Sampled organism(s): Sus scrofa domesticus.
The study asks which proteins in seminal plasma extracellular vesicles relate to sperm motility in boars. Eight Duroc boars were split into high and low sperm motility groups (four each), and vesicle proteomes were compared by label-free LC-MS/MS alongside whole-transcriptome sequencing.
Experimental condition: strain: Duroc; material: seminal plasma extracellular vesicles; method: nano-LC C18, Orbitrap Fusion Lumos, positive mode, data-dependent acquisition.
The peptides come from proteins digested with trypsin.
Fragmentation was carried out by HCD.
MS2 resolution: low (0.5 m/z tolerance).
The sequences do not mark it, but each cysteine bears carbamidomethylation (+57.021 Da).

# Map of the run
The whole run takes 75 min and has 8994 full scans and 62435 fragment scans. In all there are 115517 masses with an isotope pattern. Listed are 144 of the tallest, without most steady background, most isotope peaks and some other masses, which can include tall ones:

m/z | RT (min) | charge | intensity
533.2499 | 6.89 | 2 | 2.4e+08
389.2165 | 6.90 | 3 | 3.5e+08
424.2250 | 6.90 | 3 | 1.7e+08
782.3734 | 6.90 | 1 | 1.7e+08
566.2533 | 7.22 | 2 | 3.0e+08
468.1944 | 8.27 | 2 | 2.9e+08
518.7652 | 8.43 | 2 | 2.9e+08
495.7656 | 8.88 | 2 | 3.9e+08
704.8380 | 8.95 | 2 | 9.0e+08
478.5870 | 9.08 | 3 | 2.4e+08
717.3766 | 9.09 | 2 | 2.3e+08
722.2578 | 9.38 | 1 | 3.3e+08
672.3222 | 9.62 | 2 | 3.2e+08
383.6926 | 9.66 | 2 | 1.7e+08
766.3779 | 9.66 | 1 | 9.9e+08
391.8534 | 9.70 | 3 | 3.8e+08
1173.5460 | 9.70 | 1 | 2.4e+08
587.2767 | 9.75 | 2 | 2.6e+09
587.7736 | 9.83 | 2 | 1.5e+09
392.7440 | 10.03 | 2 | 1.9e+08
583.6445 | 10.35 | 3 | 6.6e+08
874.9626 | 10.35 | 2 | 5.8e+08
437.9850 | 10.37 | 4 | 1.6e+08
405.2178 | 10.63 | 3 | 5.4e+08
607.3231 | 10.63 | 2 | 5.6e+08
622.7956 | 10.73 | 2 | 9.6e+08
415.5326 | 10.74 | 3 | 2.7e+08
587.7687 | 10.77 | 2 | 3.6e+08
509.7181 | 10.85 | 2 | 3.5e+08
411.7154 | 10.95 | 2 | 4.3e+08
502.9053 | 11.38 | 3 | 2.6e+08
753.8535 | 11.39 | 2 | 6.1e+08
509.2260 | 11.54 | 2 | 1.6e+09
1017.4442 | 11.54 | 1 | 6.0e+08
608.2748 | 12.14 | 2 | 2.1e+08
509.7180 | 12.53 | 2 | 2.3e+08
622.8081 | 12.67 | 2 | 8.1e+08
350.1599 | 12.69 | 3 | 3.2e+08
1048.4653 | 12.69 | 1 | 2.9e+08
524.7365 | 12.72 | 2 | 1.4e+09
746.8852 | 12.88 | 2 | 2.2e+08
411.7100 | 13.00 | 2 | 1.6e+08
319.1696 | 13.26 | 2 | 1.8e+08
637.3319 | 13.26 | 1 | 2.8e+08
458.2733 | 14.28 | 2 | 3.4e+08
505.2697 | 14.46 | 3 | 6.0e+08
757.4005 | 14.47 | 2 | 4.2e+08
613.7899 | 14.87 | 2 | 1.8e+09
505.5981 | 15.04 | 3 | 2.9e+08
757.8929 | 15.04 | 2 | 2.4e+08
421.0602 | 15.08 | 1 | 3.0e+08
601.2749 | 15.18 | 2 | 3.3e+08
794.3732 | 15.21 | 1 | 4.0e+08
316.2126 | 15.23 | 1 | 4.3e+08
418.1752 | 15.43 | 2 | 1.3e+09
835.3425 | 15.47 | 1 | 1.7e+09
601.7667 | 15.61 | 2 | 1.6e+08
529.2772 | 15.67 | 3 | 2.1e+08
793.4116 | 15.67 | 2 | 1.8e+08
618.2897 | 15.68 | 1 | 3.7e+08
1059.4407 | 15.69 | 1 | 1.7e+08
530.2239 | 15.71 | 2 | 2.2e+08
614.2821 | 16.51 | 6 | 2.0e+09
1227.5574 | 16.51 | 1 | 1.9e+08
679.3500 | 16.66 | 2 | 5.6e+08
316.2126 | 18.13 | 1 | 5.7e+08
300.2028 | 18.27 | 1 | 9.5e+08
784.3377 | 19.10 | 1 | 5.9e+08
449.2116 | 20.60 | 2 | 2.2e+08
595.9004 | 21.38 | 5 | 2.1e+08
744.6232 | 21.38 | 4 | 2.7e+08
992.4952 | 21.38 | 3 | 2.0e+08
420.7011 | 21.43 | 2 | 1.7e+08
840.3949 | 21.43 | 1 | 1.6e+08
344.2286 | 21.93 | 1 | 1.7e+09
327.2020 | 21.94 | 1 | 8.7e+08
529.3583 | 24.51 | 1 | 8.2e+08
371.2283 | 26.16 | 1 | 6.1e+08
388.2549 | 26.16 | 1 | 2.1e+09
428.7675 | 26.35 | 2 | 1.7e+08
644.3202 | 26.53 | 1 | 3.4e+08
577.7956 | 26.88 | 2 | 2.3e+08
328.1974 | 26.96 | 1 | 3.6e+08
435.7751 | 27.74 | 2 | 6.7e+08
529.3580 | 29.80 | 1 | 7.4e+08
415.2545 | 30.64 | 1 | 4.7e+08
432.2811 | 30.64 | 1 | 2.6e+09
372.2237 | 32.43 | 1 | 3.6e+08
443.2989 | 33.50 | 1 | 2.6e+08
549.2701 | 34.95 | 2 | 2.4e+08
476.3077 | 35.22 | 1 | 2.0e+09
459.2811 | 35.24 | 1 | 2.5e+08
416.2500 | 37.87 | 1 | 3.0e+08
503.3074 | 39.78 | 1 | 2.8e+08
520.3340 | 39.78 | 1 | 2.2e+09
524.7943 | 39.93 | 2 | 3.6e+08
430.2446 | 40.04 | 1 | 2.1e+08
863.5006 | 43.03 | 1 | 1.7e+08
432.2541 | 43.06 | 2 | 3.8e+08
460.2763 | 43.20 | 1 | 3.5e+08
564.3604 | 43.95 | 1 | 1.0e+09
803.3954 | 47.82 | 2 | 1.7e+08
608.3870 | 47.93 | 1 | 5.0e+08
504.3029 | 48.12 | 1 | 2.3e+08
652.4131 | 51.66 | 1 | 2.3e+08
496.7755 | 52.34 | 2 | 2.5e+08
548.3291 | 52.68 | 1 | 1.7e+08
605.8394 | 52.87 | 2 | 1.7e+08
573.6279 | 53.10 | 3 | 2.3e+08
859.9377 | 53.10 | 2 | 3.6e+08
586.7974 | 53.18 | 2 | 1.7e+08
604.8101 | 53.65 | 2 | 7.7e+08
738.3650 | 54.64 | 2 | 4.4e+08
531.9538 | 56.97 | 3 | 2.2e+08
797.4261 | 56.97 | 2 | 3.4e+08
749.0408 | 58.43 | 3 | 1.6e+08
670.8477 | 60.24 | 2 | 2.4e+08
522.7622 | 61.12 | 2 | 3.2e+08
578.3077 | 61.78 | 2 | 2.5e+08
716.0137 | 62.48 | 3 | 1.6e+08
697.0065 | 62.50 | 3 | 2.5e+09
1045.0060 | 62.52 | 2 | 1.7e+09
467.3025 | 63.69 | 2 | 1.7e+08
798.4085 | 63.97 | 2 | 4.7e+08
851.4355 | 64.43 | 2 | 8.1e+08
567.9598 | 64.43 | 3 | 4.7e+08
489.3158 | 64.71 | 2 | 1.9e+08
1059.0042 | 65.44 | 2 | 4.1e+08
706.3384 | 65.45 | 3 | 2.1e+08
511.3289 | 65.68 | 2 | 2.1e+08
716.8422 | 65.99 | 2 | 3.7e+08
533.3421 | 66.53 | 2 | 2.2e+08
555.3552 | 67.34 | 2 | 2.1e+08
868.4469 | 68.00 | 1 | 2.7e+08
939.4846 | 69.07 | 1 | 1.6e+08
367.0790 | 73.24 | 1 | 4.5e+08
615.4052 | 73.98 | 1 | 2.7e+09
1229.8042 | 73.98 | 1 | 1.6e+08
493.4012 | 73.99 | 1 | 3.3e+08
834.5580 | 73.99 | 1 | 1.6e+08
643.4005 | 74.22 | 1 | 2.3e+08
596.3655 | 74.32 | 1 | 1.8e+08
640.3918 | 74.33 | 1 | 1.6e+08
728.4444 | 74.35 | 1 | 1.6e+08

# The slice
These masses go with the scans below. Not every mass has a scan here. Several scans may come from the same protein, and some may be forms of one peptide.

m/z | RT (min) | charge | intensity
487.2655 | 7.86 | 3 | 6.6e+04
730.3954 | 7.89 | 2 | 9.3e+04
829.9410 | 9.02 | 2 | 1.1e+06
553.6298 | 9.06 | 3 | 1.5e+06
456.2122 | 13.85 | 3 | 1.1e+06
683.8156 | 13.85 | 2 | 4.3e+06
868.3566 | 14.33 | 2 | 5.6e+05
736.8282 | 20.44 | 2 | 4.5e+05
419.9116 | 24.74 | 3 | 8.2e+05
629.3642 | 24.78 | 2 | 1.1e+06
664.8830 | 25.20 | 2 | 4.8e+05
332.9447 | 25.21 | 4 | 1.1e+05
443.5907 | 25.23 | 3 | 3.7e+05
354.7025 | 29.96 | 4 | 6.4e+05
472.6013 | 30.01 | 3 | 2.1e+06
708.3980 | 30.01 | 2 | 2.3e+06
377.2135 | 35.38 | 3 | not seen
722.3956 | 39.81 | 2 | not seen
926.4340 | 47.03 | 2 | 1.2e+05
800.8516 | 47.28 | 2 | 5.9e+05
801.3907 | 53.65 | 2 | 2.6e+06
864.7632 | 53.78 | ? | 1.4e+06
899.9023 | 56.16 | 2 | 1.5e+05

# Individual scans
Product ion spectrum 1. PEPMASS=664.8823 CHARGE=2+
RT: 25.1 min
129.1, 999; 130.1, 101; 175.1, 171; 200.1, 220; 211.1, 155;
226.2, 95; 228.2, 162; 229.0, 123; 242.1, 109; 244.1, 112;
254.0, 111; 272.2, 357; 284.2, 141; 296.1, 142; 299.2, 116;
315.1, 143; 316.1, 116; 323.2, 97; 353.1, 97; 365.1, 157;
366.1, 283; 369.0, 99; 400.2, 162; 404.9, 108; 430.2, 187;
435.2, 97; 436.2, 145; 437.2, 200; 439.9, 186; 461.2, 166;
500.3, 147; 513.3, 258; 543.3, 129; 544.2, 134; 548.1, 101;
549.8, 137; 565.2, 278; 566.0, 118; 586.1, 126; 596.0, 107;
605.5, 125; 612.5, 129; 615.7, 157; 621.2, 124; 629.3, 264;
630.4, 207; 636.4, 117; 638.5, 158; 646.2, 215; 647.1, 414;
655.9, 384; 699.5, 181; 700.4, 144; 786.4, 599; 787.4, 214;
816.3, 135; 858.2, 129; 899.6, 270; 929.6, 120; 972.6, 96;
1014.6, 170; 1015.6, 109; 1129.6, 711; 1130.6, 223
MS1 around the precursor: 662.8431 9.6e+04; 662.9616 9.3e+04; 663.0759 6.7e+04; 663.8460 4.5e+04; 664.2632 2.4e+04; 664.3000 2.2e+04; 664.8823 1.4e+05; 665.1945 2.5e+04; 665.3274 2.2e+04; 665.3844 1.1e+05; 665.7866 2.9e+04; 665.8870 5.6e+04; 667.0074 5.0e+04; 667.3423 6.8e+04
Ions assigned: 1129.6 y10 | 786.4 y7 | 655.9 precursor-H2O++ | 272.2 y2 | 899.6 y8 | 513.3 y4 | 1130.6 y10 M+1 | 200.1 b2 | 787.4 y7 M+1 | 430.2 b4 | 699.5 y6 | 175.1 y1 | 1014.6 y9 | 400.2 y3 | 315.1 b3 | 816.3 b8 | 543.3 b5 | 612.5 y5 | 929.6 b9 | 1015.6 y9 M+1
Top candidate: AKDDLSSVLKPR
Match probability: 0.99
From: Mucin 4, cell surface associated (A0A4X1TNC5)

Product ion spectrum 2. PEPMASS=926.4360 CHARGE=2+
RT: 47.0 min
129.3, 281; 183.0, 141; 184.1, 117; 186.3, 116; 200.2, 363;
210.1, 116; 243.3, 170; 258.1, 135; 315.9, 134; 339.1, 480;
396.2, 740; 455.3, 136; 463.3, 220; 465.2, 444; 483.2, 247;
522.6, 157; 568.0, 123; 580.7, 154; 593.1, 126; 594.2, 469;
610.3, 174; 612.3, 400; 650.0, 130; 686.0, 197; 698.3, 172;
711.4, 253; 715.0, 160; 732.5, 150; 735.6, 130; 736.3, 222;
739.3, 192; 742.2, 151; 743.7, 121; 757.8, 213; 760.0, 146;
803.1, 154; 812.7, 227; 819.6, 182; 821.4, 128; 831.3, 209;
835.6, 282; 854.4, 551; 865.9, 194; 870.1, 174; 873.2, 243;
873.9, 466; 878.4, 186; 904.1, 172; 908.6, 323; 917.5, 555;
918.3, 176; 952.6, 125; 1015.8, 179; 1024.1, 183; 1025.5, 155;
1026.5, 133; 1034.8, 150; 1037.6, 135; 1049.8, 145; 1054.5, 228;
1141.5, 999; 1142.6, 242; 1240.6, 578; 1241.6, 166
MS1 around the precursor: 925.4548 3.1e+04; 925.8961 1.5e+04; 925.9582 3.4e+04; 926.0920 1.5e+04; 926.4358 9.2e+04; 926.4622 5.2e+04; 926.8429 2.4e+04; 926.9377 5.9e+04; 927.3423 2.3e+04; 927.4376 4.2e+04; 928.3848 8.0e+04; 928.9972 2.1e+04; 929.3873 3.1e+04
Ions assigned: 1141.5 y9 | 396.2 b4 | 1240.6 y10 | 917.5 precursor-H2O++ | 854.4 y6 | 339.1 b3 | 594.2 b6-H2O | 465.2 b5-H2O | 612.3 b6 | 711.4 b7 | 483.2 b5 | 1142.6 y9 M+1 | 1054.5 y8 | 463.3 y3 | 739.3 y5 | 610.3 y4 | 1241.6 y10 M+1 | 455.3 a5 | 821.4 y14++
Top candidate: (pyro)-QVQGSEVSSIDEFCRK
Match probability: 0.99
From: Vacuolar protein sorting-associated protein 28 homolog (VPS28, A0A8D0SK51)

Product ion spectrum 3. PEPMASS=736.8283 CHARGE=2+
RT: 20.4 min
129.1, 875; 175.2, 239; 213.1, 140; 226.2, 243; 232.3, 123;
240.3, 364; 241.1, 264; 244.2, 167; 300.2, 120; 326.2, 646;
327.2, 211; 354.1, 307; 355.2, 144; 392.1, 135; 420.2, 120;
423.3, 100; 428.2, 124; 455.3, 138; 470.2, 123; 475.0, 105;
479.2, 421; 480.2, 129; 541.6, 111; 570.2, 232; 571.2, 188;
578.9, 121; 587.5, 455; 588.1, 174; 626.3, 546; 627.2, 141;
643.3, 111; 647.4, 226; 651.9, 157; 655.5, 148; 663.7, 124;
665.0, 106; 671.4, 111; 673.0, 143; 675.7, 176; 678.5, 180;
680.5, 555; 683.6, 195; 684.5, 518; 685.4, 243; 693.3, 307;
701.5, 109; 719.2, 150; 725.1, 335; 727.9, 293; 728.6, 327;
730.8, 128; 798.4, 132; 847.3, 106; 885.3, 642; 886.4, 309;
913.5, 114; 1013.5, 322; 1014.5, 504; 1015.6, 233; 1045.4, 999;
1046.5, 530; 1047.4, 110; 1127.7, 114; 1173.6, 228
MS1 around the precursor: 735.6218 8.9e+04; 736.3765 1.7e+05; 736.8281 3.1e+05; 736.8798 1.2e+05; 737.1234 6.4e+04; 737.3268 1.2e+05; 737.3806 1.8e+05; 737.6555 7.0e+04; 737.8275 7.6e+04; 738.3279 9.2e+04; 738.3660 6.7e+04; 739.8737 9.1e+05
Ions assigned: 1045.4 y8 | 885.3 y7 | 680.5 y11++ | 626.3 y5 | 1046.5 y8 M+1 | 587.5 y9++ | 479.2 y4 | 725.1 y6 | 886.4 y7 M+1 | 727.9 precursor-H2O++ | 175.2 y1 | 570.2 b5-H2O | 1173.6 y9 | 588.1 b5 | 651.9 y10++ | 627.2 y5 M+1 | 392.1 y3 | 480.2 y4 M+1 | 428.2 b4 | 232.3 y2 | 300.2 b3 | 847.3 b7
Top candidate: IGEKCCVFSCGR
Match probability: 0.99
From: Eppin-like (A0A8D1QMT9)

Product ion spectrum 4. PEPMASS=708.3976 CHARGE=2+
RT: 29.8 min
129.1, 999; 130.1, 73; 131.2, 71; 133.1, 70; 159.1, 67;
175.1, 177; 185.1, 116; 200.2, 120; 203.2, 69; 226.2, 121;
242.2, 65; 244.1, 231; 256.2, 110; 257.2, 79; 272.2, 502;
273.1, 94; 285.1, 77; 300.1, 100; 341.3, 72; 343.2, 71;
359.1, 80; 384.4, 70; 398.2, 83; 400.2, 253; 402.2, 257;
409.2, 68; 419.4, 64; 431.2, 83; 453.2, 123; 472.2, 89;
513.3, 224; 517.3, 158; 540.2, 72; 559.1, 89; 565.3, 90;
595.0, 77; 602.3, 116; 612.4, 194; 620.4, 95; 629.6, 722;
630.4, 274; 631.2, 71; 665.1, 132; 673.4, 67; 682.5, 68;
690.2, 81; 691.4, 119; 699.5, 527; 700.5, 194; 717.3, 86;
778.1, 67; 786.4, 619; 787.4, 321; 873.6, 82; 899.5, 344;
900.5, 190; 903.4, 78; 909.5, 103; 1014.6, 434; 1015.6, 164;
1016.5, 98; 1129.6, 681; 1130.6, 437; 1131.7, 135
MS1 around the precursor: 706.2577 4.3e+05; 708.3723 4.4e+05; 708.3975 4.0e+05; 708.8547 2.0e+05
Relative to scan 1, the neutral mass is about 87.03 Da heavier. The peaks in common include that scan's y2, y3, y4, y5, y7, y8, y9 and y10. Shifted by that mass: that scan's b3 to 402.2 (b4 here), b4 to 517.3 (b5 here), b8 to 903.4 (b9 here).
Ions assigned: 629.6 y11++ | 1129.6 y10 | 786.4 y7 | 272.2 y2 | 1130.6 y10 M+1 | 1014.6 y9 | 899.5 y8 | 787.4 y7 M+1 | 402.2 b4 | 400.2 y3 | 513.3 y4 | 612.4 y5 | 900.5 y8 M+1 | 175.1 y1 | 1015.6 y9 M+1 | 517.3 b5 | 665.1 y12++ | 602.3 a6 | 565.3 y10++ | 717.3 b7 | 359.1 b7++ | 903.4 b9 | 341.3 y6-H2O++ | 682.5 y6-NH3 | 159.1 b2
Top candidate: SAKDDLSSVLKPR
Match probability: 0.99
From: Mucin 4, cell surface associated (A0A4X1TNC5)

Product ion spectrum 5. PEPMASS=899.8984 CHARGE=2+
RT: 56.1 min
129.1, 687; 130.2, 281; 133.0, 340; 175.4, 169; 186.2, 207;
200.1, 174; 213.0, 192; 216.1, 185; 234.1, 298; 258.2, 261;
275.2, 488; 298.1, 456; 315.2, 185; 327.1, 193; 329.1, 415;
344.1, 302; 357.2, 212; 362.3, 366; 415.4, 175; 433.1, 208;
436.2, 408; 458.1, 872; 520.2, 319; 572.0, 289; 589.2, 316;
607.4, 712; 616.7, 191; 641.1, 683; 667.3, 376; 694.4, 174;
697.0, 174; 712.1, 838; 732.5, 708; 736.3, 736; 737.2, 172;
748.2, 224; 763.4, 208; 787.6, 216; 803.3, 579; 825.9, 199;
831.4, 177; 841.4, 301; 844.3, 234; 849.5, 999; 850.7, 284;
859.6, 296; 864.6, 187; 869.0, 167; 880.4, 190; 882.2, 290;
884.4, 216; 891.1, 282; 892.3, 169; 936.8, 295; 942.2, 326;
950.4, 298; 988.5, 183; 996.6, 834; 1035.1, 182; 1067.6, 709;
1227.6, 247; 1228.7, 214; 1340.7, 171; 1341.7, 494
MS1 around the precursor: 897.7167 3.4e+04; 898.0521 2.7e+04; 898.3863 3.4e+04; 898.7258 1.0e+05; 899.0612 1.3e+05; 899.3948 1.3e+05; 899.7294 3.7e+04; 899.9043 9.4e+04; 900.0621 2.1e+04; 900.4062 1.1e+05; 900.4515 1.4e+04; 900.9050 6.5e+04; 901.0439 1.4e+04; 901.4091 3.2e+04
Ions assigned: 849.5 y8 | 458.1 b3 | 996.6 y9 | 736.3 y7 | 607.4 y6 | 1067.6 y10 | 129.1 y1-H2O | 803.3 b6 | 1341.7 y12 | 298.1 b2 | 362.3 y3 | 520.2 y5 | 234.1 y2 | 950.4 b7 | 850.7 y8 M+1 | 891.1 precursor-H2O++ | 1227.6 y11 | 844.3 y14++ | 1228.7 y11 M+1 | 216.1 y2-H2O | 831.4 y8-H2O | 737.2 y7 M+1
Top candidate: (pyro)-QWCNCAFLESSAKSK
Match probability: 0.99
From: small monomeric GTPase (RAP1A, A0A8D0JE49)

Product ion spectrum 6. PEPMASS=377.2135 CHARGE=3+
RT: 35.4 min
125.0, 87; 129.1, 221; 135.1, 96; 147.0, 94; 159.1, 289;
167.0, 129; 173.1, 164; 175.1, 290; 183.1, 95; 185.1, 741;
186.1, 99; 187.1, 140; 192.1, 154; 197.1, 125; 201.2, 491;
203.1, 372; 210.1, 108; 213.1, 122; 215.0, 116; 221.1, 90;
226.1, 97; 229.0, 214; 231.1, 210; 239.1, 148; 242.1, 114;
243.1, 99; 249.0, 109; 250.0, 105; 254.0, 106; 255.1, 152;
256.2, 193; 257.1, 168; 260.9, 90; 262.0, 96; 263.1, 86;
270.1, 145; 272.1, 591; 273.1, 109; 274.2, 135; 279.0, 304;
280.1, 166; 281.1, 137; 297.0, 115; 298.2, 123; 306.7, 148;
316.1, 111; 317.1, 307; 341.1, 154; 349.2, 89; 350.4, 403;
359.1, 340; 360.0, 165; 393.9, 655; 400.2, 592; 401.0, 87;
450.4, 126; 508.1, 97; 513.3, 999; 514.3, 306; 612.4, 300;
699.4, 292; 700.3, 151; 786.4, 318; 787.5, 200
Compared with scan 1, the neutral mass is about 199.13 Da lighter. Recurring here: scan 1's y1, y2, y3, y4, y5, y6 and y7. Shifted by that mass: scan 1's b4 to 231.1 (b2 here).
Ions assigned: 513.3 y4 | 393.9 y7++ | 400.2 y3 | 272.1 y2 | 350.4 y6++ | 203.1 a2 | 786.4 y7 | 514.3 y4 M+1 | 612.4 y5 | 699.4 y6 | 175.1 y1 | 231.1 b2 | 787.5 y7 M+1 | 255.1 y2-NH3 | 700.3 y6 M+1 | 306.7 y5++ | 450.4 y8++ | 316.1 a3 | 401.0 y3 M+1
Top candidate: DDLSSVLKPR
Match probability: 0.99
From: Mucin 4, cell surface associated (A0A4X1TNC5)

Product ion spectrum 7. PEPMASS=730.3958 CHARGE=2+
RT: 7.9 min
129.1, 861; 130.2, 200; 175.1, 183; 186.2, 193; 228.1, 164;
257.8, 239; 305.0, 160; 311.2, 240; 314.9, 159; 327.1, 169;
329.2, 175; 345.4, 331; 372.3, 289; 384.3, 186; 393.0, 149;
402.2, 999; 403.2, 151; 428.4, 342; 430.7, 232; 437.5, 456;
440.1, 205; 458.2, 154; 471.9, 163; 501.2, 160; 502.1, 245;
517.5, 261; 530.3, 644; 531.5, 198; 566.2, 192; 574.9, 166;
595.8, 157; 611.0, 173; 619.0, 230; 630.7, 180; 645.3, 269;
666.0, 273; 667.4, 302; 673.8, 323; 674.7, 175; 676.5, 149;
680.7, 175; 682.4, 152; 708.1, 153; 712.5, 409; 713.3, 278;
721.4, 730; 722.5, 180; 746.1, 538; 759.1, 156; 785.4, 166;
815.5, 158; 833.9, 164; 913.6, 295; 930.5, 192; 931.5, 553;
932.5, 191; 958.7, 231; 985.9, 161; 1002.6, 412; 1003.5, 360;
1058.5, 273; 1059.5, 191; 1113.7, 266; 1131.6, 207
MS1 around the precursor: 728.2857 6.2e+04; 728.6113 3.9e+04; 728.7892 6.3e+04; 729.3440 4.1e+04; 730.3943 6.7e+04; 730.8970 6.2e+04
Ions assigned: 402.2 y4 | 129.1 y1-H2O | 721.4 precursor-H2O++ | 530.3 y5 | 931.5 y9 | 1002.6 y10 | 673.8 y14++ | 1058.5 b11 | 645.3 y13++ | 311.2 b4-H2O | 1131.6 y11 | 531.5 y5 M+1 | 930.5 b10 | 1059.5 b11 M+1 | 932.5 y9 M+1 | 384.3 y4-H2O | 329.2 b4 | 228.1 b3 | 501.2 a6 | 458.2 b5 | 403.2 y4 M+1
Top candidate: LGGTEAGKSEKPGTK
Match probability: 0.99
From: Heat shock protein beta-1 (HSPB1, Q5S1U1)

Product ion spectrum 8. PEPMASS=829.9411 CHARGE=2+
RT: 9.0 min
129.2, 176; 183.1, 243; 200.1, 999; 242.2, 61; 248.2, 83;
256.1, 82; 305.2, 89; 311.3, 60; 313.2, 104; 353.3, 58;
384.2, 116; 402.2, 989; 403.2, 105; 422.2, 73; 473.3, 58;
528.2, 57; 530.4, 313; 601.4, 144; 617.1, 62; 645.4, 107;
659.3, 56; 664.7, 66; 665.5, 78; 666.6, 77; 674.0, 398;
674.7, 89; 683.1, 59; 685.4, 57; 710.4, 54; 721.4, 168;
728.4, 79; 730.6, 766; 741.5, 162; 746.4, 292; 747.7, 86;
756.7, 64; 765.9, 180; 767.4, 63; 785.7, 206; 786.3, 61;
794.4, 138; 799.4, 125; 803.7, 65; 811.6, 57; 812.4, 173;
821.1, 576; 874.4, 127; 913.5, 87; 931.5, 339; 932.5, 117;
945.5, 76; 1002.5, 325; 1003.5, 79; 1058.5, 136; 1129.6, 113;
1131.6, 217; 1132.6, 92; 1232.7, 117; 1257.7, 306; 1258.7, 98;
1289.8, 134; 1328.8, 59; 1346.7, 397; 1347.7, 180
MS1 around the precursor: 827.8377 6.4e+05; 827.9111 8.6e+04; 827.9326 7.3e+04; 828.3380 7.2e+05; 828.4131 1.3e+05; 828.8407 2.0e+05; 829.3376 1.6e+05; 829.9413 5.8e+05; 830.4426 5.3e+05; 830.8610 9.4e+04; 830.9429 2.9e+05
Compared with scan 7, this peptide measures about 199.09 Da heavier. Recurring here: scan 7's y4, y5, y9, y10, y11, y13++ and y14++. Shifted by that mass: that scan's b4 to 528.2 (b6 here), b10 to 1129.6 (b12 here), b11 to 1257.7 (b13 here).
Ions assigned: 200.1 b2 | 402.2 y4 | 730.6 y15++ | 821.1 precursor-H2O++ | 674.0 y14++ | 1346.7 y14 | 931.5 y9 | 1002.5 y10 | 530.4 y5 | 1257.7 b13 | 746.4 y7 | 183.1 b2-NH3 | 1131.6 y11 | 785.7 y16-H2O++ | 1347.7 y14 M+1 | 129.2 y1-H2O | 721.4 y15-H2O++ | 794.4 y16++ | 1289.8 y13 | 874.4 y8 | 932.5 y9 M+1 | 1232.7 y12 | 384.2 y4-H2O | 1129.6 b12 | 645.4 y13++ | 403.2 y4 M+1 | 313.2 b3 | 1258.7 b13 M+1 | 1132.6 y11 M+1 | 305.2 y3 | 913.5 b10 | 248.2 y2 | 1003.5 y10 M+1 | 767.4 b9-H2O | 617.1 y12++ | 1328.8 y14-H2O | 353.3 b4-NH3 | 528.2 b6 | 659.3 y6 | 710.4 b8-H2O
Top candidate: AQLGGTEAGKSEKPGTK
Match probability: 0.99
From: Heat shock protein beta-1 (HSPB1, Q5S1U1)

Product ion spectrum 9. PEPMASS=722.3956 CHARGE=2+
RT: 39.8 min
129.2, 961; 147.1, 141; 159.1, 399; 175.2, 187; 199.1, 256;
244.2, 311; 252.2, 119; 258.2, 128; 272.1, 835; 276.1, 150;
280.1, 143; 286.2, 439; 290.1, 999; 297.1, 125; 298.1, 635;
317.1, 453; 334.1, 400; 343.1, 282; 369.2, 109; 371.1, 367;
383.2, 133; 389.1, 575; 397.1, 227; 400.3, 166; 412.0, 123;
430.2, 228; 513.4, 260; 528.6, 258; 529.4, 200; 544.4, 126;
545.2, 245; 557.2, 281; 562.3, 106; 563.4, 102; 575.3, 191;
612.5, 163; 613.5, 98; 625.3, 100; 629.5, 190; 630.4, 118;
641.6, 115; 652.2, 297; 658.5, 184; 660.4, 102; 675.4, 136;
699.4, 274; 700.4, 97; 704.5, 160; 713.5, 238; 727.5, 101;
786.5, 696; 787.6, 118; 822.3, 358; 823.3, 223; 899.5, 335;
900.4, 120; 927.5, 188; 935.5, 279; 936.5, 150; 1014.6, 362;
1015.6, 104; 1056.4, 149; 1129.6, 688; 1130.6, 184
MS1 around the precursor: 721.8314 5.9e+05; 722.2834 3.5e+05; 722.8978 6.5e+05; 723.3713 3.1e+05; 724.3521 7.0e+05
Compared with scan 4, this peptide measures about 28.00 Da heavier. The peaks in common include scan 4's y3, y4, y5, y7, y8, y9, y10 and y11++. Moved by the same mass: scan 4's b4 to 430.2, b5 to 545.2.
Ions assigned: 272.1 y2 | 786.5 y7 | 1129.6 y10 | 298.1 b3-NH3 | 159.1 a2 | 1014.6 y9 | 899.5 y8 | 699.4 y6 | 513.4 y4 | 545.2 b5 | 713.5 precursor-H2O++ | 430.2 b4 | 629.5 y11++ | 175.2 y1 | 1130.6 y10 M+1 | 400.3 y3 | 612.5 y5 | 383.2 y3-NH3 | 297.1 b3-H2O | 900.4 y8 M+1 | 787.6 y7 M+1 | 1015.6 y9 M+1 | 700.4 y6 M+1
Top candidate: (fo)-SAKDDLSSVLKPR
Match probability: 0.50
Other candidates: S(fo)AKDDLSSVLKPR, probability 0.20; SAK(fo)DDLSSVLKPR, probability 0.15
From: Mucin 4, cell surface associated (A0A4X1TNC5)

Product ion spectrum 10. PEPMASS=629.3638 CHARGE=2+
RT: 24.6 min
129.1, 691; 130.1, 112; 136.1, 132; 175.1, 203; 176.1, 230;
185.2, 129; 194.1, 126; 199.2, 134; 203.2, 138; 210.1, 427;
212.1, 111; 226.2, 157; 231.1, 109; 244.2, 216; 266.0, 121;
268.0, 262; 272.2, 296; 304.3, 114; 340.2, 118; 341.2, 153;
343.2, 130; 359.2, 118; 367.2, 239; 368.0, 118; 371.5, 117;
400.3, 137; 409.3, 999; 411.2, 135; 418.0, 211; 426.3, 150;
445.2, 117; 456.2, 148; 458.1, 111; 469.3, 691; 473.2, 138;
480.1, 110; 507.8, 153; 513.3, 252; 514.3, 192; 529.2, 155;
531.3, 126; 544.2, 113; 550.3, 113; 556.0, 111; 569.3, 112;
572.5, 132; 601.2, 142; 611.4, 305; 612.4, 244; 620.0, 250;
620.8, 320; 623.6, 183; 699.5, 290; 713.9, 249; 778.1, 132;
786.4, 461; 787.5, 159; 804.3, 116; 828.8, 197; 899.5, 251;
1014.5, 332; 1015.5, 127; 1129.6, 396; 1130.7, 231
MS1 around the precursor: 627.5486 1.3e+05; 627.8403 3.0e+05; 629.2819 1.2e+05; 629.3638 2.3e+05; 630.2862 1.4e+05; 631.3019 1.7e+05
Compared with scan 1, this peptide measures about 71.04 Da lighter. Shared peaks include scan 1's y3, y4, y5, y6, y7, y8, y9 and y10. Shifted by that mass: that scan's b3 to 244.2 (b2 here), b4 to 359.2 (b3 here).
Ions assigned: 786.4 y7 | 1129.6 y10 | 1014.5 y9 | 620.8 precursor-H2O++ | 272.2 y2 | 699.5 y6 | 513.3 y4 | 899.5 y8 | 612.4 y5 | 1130.7 y10 M+1 | 244.2 b2 | 175.1 y1 | 787.5 y7 M+1 | 226.2 b2-H2O | 341.2 b3-H2O or y6-H2O++ | 507.8 y9++ | 400.3 y3 | 1015.5 y9 M+1 | 531.3 a5 | 359.2 b3
Top candidate: KDDLSSVLKPR
Match probability: 0.99
From: Mucin 4, cell surface associated (A0A4X1TNC5)

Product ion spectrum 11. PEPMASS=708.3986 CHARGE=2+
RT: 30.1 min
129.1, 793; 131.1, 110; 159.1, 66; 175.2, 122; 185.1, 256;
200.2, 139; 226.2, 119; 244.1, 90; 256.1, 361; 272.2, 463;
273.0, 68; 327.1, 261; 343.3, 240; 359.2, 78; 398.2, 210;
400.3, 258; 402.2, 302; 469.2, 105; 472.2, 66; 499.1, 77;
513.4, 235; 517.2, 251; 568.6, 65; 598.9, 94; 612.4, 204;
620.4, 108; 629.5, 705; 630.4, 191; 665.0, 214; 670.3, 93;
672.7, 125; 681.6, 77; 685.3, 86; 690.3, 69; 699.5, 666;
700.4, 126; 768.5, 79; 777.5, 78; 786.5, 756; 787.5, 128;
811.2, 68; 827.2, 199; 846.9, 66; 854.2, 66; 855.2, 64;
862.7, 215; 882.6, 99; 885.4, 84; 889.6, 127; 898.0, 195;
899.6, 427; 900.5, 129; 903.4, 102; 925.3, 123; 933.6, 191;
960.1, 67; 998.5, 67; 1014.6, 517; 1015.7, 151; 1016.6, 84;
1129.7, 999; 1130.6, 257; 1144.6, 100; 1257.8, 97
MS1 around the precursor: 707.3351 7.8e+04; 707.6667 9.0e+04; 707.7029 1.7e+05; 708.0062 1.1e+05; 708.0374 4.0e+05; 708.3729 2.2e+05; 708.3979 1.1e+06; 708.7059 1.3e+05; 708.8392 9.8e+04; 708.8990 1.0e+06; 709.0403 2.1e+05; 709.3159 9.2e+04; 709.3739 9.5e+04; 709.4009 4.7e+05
Same precursor as scan 4 and at about the same time. Shared peaks include that scan's y4, y5, y7, y8, y9, y10, y11++ and y12++.
Ions assigned: 1129.7 y10 | 786.5 y7 | 629.5 y11++ | 1014.6 y9 | 272.2 y2 | 899.6 y8 | 402.2 b4 | 400.3 y3 | 1130.6 y10 M+1 | 517.2 b5 | 513.4 y4 | 665.0 y12++ | 612.4 y5 | 1015.7 y9 M+1 | 900.5 y8 M+1 | 787.5 y7 M+1 | 175.2 y1 | 131.1 a2 | 620.4 y11-H2O++ | 903.4 b9 | 1144.6 b11 | 882.6 y8-NH3 | 1257.8 y11 | 1016.6 b10 | 885.4 b9-H2O | 768.5 y7-H2O | 359.2 b7++ | 681.6 y6-H2O | 499.1 b5-H2O | 998.5 b10-H2O | 159.1 b2
Top candidate: SAKDDLSSVLKPR
Match probability: 0.99
From: Mucin 4, cell surface associated (A0A4X1TNC5)

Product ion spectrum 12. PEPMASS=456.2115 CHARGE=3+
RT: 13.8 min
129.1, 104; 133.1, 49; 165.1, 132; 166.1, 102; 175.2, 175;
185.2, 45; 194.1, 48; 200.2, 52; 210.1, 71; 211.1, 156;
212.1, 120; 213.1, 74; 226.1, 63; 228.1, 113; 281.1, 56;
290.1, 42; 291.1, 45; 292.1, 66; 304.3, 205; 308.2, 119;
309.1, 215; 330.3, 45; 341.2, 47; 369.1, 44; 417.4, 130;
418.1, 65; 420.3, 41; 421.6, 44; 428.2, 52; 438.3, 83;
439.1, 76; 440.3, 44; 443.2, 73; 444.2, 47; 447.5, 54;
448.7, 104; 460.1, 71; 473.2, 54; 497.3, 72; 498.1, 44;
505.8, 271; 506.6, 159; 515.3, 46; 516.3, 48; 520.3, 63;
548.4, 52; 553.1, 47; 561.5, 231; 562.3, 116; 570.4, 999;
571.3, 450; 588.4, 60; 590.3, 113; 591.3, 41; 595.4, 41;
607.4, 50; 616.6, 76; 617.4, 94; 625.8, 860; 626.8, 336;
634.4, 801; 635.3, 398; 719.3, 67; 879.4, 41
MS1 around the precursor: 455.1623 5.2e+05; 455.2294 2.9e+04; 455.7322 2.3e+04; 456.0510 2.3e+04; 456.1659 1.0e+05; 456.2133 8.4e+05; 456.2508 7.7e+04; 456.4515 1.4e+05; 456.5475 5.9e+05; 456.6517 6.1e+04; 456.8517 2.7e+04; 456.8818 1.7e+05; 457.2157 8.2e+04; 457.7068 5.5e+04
Ions assigned: 570.4 y8++ | 634.4 y9++ | 505.8 y7++ | 561.5 y8-H2O++ | 304.3 y2 | 175.2 y1 | 211.1 b2-NH3 | 228.1 b2 | 590.3 y4-NH3 | 448.7 y6++ | 210.1 b2-H2O | 200.2 a2 | 607.4 y4 | 591.3 y4-NH3 M+1
Top candidate: VQENCEFRER
Match probability: 0.99
From: Eppin-like (A0A8D1QMT9)

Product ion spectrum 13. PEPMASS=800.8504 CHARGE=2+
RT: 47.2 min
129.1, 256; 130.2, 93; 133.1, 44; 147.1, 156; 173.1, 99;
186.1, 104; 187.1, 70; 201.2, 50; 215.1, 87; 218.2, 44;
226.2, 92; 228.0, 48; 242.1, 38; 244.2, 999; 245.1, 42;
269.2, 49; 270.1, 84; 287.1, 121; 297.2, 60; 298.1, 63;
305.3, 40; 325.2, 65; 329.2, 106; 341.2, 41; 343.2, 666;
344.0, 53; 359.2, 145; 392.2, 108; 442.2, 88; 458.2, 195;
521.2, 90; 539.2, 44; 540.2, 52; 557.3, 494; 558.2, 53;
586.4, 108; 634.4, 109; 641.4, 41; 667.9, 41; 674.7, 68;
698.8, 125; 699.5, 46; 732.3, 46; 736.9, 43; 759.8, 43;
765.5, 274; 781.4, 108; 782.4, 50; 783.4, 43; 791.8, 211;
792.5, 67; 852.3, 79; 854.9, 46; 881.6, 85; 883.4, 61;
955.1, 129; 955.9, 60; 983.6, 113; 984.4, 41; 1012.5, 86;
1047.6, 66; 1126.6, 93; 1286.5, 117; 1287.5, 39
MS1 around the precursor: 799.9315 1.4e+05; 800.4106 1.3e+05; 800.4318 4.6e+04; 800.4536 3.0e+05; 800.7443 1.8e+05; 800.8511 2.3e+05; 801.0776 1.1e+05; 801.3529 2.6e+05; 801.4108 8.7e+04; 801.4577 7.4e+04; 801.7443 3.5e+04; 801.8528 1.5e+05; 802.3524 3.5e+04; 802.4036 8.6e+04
Ions assigned: 129.1 y1-H2O | 791.8 precursor-H2O++ | 458.2 b3-NH3 | 147.1 y1 | 287.1 a2 | 1286.5 y11 | 634.4 y6 | 781.4 y7 | 392.2 y4 | 1126.6 y10 | 521.2 y5 | 1012.5 y9 | 852.3 y8 | 298.1 b2-NH3 | 297.2 b2-H2O | 782.4 y7 M+1 | 201.2 y2-NH3 | 732.3 b5-NH3 | 218.2 y2 | 736.9 y12++ | 305.3 y3 | 1287.5 y11 M+1
Top candidate: QWCNCAFLESSAK
Match probability: 0.99
From: small monomeric GTPase (RAP1A, A0A8D0JE49)

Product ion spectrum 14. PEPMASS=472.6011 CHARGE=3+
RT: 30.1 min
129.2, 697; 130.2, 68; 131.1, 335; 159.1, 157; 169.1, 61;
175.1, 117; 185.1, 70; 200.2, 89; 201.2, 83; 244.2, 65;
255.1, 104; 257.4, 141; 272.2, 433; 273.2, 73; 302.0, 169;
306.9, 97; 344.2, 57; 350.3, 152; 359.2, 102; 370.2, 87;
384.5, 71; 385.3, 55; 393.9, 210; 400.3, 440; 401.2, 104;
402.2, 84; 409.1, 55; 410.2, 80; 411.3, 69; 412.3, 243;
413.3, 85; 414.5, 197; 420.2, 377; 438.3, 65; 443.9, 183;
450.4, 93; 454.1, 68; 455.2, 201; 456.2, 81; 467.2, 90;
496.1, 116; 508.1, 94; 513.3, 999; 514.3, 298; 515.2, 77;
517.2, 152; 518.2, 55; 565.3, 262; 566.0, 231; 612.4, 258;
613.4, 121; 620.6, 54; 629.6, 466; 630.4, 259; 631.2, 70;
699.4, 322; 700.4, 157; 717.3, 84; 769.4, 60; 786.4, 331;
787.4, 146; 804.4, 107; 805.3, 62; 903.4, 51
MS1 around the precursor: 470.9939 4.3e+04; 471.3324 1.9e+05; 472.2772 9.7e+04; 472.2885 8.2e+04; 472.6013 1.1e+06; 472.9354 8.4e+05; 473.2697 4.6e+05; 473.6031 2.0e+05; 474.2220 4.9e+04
The same neutral mass as scan 4, in a different charge state and at about the same time. Recurring here: scan 4's y1, y2, y3, y4, y5, y7, y10++ and y11++.
Ions assigned: 513.3 y4 | 629.6 y11++ | 400.3 y3 | 272.2 y2 | 420.2 y11+++ | 131.1 a2 | 786.4 y7 | 699.4 y6 | 514.3 y4 M+1 | 565.3 y10++ | 612.4 y5 | 393.9 y7++ or b8-H2O++ | 700.4 y6 M+1 | 159.1 b2 | 350.3 y6++ or b7-H2O++ | 517.2 b5 | 787.4 y7 M+1 | 613.4 y5 M+1 | 175.1 y1 | 804.4 b8 | 401.2 y3 M+1 | 255.1 y2-NH3 | 359.2 b7++ | 306.9 y5++ or b6-H2O++ | 508.1 y9++ | 450.4 y8++ | 717.3 b7 | 805.3 b8 M+1 | 518.2 b5 M+1 | 903.4 b9
Top candidate: SAKDDLSSVLKPR
Match probability: 0.99
From: Mucin 4, cell surface associated (A0A4X1TNC5)

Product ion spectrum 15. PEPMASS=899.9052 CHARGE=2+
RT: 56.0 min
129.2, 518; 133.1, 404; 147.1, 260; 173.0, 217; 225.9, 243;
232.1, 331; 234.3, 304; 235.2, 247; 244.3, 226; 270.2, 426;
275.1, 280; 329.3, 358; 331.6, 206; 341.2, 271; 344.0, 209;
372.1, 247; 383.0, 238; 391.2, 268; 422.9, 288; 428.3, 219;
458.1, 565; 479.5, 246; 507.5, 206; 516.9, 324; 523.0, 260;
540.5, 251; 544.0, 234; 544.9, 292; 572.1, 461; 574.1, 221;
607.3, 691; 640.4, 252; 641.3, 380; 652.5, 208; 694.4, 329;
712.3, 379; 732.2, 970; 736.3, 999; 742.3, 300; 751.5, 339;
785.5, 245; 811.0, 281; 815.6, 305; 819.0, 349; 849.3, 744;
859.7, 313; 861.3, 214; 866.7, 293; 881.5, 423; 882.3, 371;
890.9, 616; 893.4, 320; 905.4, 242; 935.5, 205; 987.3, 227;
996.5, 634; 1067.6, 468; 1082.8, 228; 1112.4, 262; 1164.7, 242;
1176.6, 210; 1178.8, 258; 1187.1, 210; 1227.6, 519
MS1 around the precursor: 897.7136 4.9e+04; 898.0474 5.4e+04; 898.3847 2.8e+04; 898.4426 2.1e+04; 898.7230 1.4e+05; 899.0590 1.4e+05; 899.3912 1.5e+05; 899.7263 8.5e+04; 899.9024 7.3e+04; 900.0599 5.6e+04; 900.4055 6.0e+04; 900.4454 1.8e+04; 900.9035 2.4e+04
Same precursor as scan 5 and at about the same time. The peaks in common include that scan's b3, y6, y7, y8, y9, y10 and y11.
Ions assigned: 736.3 y7 | 732.2 b5 | 849.3 y8 | 607.3 y6 | 996.5 y9 | 890.9 precursor-H2O++ | 458.1 b3 | 1227.6 y11 | 1067.6 y10 | 572.1 b4 | 270.2 a2 | 751.5 y13++ | 147.1 y1
Top candidate: (pyro)-QWCNCAFLESSAKSK
Match probability: 0.99
From: small monomeric GTPase (RAP1A, A0A8D0JE49)

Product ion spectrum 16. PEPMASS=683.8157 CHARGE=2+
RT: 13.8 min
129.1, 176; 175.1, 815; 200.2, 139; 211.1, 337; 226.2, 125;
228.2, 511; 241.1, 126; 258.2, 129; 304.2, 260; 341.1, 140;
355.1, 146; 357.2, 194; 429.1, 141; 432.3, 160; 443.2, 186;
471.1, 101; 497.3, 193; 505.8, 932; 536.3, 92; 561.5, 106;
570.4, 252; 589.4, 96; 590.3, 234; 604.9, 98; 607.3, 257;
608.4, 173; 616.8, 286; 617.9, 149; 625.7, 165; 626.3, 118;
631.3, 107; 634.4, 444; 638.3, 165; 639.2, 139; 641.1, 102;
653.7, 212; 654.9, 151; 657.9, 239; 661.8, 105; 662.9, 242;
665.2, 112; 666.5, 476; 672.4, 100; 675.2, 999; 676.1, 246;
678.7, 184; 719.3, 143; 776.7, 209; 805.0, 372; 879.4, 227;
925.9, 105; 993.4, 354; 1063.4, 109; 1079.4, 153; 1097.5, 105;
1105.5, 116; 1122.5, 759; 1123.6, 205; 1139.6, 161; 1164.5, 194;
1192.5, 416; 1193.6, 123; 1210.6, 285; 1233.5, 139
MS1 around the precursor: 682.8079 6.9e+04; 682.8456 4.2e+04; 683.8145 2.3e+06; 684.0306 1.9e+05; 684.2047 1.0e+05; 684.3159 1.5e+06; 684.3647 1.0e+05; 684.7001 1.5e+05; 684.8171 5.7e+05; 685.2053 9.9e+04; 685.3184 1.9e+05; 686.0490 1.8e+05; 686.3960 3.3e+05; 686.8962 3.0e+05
The same neutral mass as scan 12, at another charge and at about the same time. Shared peaks include scan 12's b2, y1, y2, y4, y7++, y8++ and y9++.
Ions assigned: 675.2 precursor-H2O++ | 505.8 y7++ | 175.1 y1 | 1122.5 y8-NH3 | 228.2 b2 | 634.4 y9++ | 1192.5 b9 | 993.4 y7-NH3 | 211.1 b2-NH3 | 304.2 y2 | 607.3 y4 | 570.4 y8++ | 590.3 y4-NH3 | 879.4 y6-NH3 | 1123.6 y8-NH3 M+1 | 1164.5 a9 | 357.2 b3 | 443.2 a4 | 1139.6 y8 | 719.3 y5-NH3 | 200.2 a2 | 1193.6 b9 M+1 | 1063.4 b8 | 631.3 b5 | 471.1 b4 | 589.4 y4-H2O
Top candidate: VQENCEFRER
Match probability: 0.99
From: Eppin-like (A0A8D1QMT9)

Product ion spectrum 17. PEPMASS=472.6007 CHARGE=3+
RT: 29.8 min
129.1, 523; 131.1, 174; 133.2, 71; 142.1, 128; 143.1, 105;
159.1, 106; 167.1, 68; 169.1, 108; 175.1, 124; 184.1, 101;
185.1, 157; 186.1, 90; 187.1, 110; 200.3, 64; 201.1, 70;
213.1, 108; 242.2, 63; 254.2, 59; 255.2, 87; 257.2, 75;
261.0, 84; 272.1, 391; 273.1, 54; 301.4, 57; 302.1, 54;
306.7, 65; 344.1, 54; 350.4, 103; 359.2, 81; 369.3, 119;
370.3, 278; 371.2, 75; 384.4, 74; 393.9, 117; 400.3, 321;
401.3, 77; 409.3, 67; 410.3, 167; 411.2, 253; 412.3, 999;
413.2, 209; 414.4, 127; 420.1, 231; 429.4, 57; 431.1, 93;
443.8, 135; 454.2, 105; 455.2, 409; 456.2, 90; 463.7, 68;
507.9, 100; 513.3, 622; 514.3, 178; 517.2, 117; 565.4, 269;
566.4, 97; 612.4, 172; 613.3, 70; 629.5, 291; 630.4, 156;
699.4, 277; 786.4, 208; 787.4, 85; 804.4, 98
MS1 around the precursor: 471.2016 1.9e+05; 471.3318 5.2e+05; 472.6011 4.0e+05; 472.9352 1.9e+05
The same neutral mass as scan 4, in a different charge state and at about the same time. Shared peaks include scan 4's y1, y2, y3, y4, y5, y7, y10++ and y11++.
Ions assigned: 513.3 y4 | 272.1 y2 | 400.3 y3 | 629.5 y11++ | 699.4 y6 | 565.4 y10++ | 786.4 y7 | 514.3 y4 M+1 | 131.1 a2 | 612.4 y5 | 175.1 y1 | 393.9 y7++ or b8-H2O++ | 517.2 b5 | 159.1 b2 | 350.4 y6++ or b7-H2O++ | 507.9 y9++ | 804.4 b8 | 255.2 y2-NH3 | 787.4 y7 M+1 | 359.2 b7++ | 401.3 y3 M+1 | 254.2 y2-H2O
Top candidate: SAKDDLSSVLKPR
Match probability: 0.99
From: Mucin 4, cell surface associated (A0A4X1TNC5)

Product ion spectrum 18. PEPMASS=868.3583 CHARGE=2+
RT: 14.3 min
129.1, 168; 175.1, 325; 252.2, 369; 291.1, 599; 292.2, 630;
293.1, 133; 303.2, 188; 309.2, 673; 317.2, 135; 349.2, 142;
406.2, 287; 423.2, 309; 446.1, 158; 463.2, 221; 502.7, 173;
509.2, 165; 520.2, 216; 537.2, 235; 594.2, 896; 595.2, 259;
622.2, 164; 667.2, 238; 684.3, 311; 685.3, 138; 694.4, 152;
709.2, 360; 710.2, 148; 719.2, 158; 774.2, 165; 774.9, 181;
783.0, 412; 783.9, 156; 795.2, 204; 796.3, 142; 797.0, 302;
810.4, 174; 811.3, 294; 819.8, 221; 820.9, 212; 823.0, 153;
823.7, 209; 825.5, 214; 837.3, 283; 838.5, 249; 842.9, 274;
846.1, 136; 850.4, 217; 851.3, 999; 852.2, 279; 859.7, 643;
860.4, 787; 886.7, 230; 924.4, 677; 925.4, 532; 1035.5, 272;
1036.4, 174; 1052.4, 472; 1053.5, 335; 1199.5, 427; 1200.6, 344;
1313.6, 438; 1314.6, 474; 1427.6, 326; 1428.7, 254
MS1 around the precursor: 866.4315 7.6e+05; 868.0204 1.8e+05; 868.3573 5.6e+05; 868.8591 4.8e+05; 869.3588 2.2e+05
Ions assigned: 594.2 y4 | 924.4 y7 | 309.2 b3 | 859.7 precursor-H2O++ | 292.2 b3-NH3 | 291.1 b3-H2O | 1052.4 y8 | 1313.6 y10 | 1199.5 y9 | 783.0 y12++ | 709.2 y5 | 1200.6 y9 M+1 | 1053.5 y8 M+1 | 1427.6 y11 | 175.1 y1 | 684.3 b6 | 423.2 b4 | 406.2 b4-NH3 | 837.3 y6 | 1035.5 y8-NH3 | 595.2 y4 M+1 | 1428.7 y11 M+1 | 667.2 b6-NH3 | 537.2 b5 | 463.2 y3 | 520.2 b5-NH3 | 303.2 y2 | 1036.4 y8-NH3 M+1 | 509.2 a5 | 446.1 y3-NH3 | 710.2 y5 M+1 | 685.3 b6 M+1
Top candidate: GNHNNFQSQDMCQR
Match probability: 0.99
From: Eppin-like (A0A8D1QMT9)

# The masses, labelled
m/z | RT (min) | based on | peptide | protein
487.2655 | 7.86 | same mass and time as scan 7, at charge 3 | LGGTEAGKSEKPGTK | HSPB1
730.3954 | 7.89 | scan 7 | LGGTEAGKSEKPGTK | HSPB1
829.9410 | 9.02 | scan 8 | AQLGGTEAGKSEKPGTK | HSPB1
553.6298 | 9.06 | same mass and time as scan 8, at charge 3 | AQLGGTEAGKSEKPGTK | HSPB1
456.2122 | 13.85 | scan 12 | VQENCEFRER | Eppin-like (A0A8D1QMT9)
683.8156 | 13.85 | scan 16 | VQENCEFRER | Eppin-like (A0A8D1QMT9)
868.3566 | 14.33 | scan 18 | GNHNNFQSQDMCQR | Eppin-like (A0A8D1QMT9)
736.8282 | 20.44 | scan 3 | IGEKCCVFSCGR | Eppin-like (A0A8D1QMT9)
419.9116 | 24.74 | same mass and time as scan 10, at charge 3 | KDDLSSVLKPR | Mucin 4, cell surface associated (A0A4X1TNC5)
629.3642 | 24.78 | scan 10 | KDDLSSVLKPR | Mucin 4, cell surface associated (A0A4X1TNC5)
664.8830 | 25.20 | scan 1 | AKDDLSSVLKPR | Mucin 4, cell surface associated (A0A4X1TNC5)
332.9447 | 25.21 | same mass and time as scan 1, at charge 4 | AKDDLSSVLKPR | Mucin 4, cell surface associated (A0A4X1TNC5)
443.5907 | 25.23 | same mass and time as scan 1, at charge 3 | AKDDLSSVLKPR | Mucin 4, cell surface associated (A0A4X1TNC5)
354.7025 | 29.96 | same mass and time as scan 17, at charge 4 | SAKDDLSSVLKPR | Mucin 4, cell surface associated (A0A4X1TNC5)
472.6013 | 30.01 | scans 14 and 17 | SAKDDLSSVLKPR | Mucin 4, cell surface associated (A0A4X1TNC5)
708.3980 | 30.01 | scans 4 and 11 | SAKDDLSSVLKPR | Mucin 4, cell surface associated (A0A4X1TNC5)
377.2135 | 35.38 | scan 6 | DDLSSVLKPR | Mucin 4, cell surface associated (A0A4X1TNC5)
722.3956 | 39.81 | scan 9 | (fo)-SAKDDLSSVLKPR (site uncertain) | Mucin 4, cell surface associated (A0A4X1TNC5)
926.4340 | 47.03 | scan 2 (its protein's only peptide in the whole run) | (pyro)-QVQGSEVSSIDEFCRK | VPS28 (rests on one peptide)
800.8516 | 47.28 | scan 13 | QWCNCAFLESSAK | RAP1A
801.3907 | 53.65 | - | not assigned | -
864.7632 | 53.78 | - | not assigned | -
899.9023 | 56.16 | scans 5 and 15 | (pyro)-QWCNCAFLESSAKSK | RAP1A

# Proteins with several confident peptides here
- Scans 1, 4, 6, 9, 10, 11, 14 and 17: 4 peptides of Mucin 4, cell surface associated (A0A4X1TNC5). These scans cover residues 781-793 of its 1180 residues.
- Scans 3, 12, 16 and 18: 3 peptides of Eppin-like (A0A8D1QMT9). These scans cover residues 51-60, 71-82 and 127-140 of its 214 residues.
- Scans 5, 13 and 15: 2 peptides of small monomeric GTPase (RAP1A, A0A8D0JE49). These scans cover residues 137-151 of its 185 residues.
- Scans 7 and 8: 2 peptides of Heat shock protein beta-1 (HSPB1, Q5S1U1). These scans cover residues 191-207 of its 207 residues.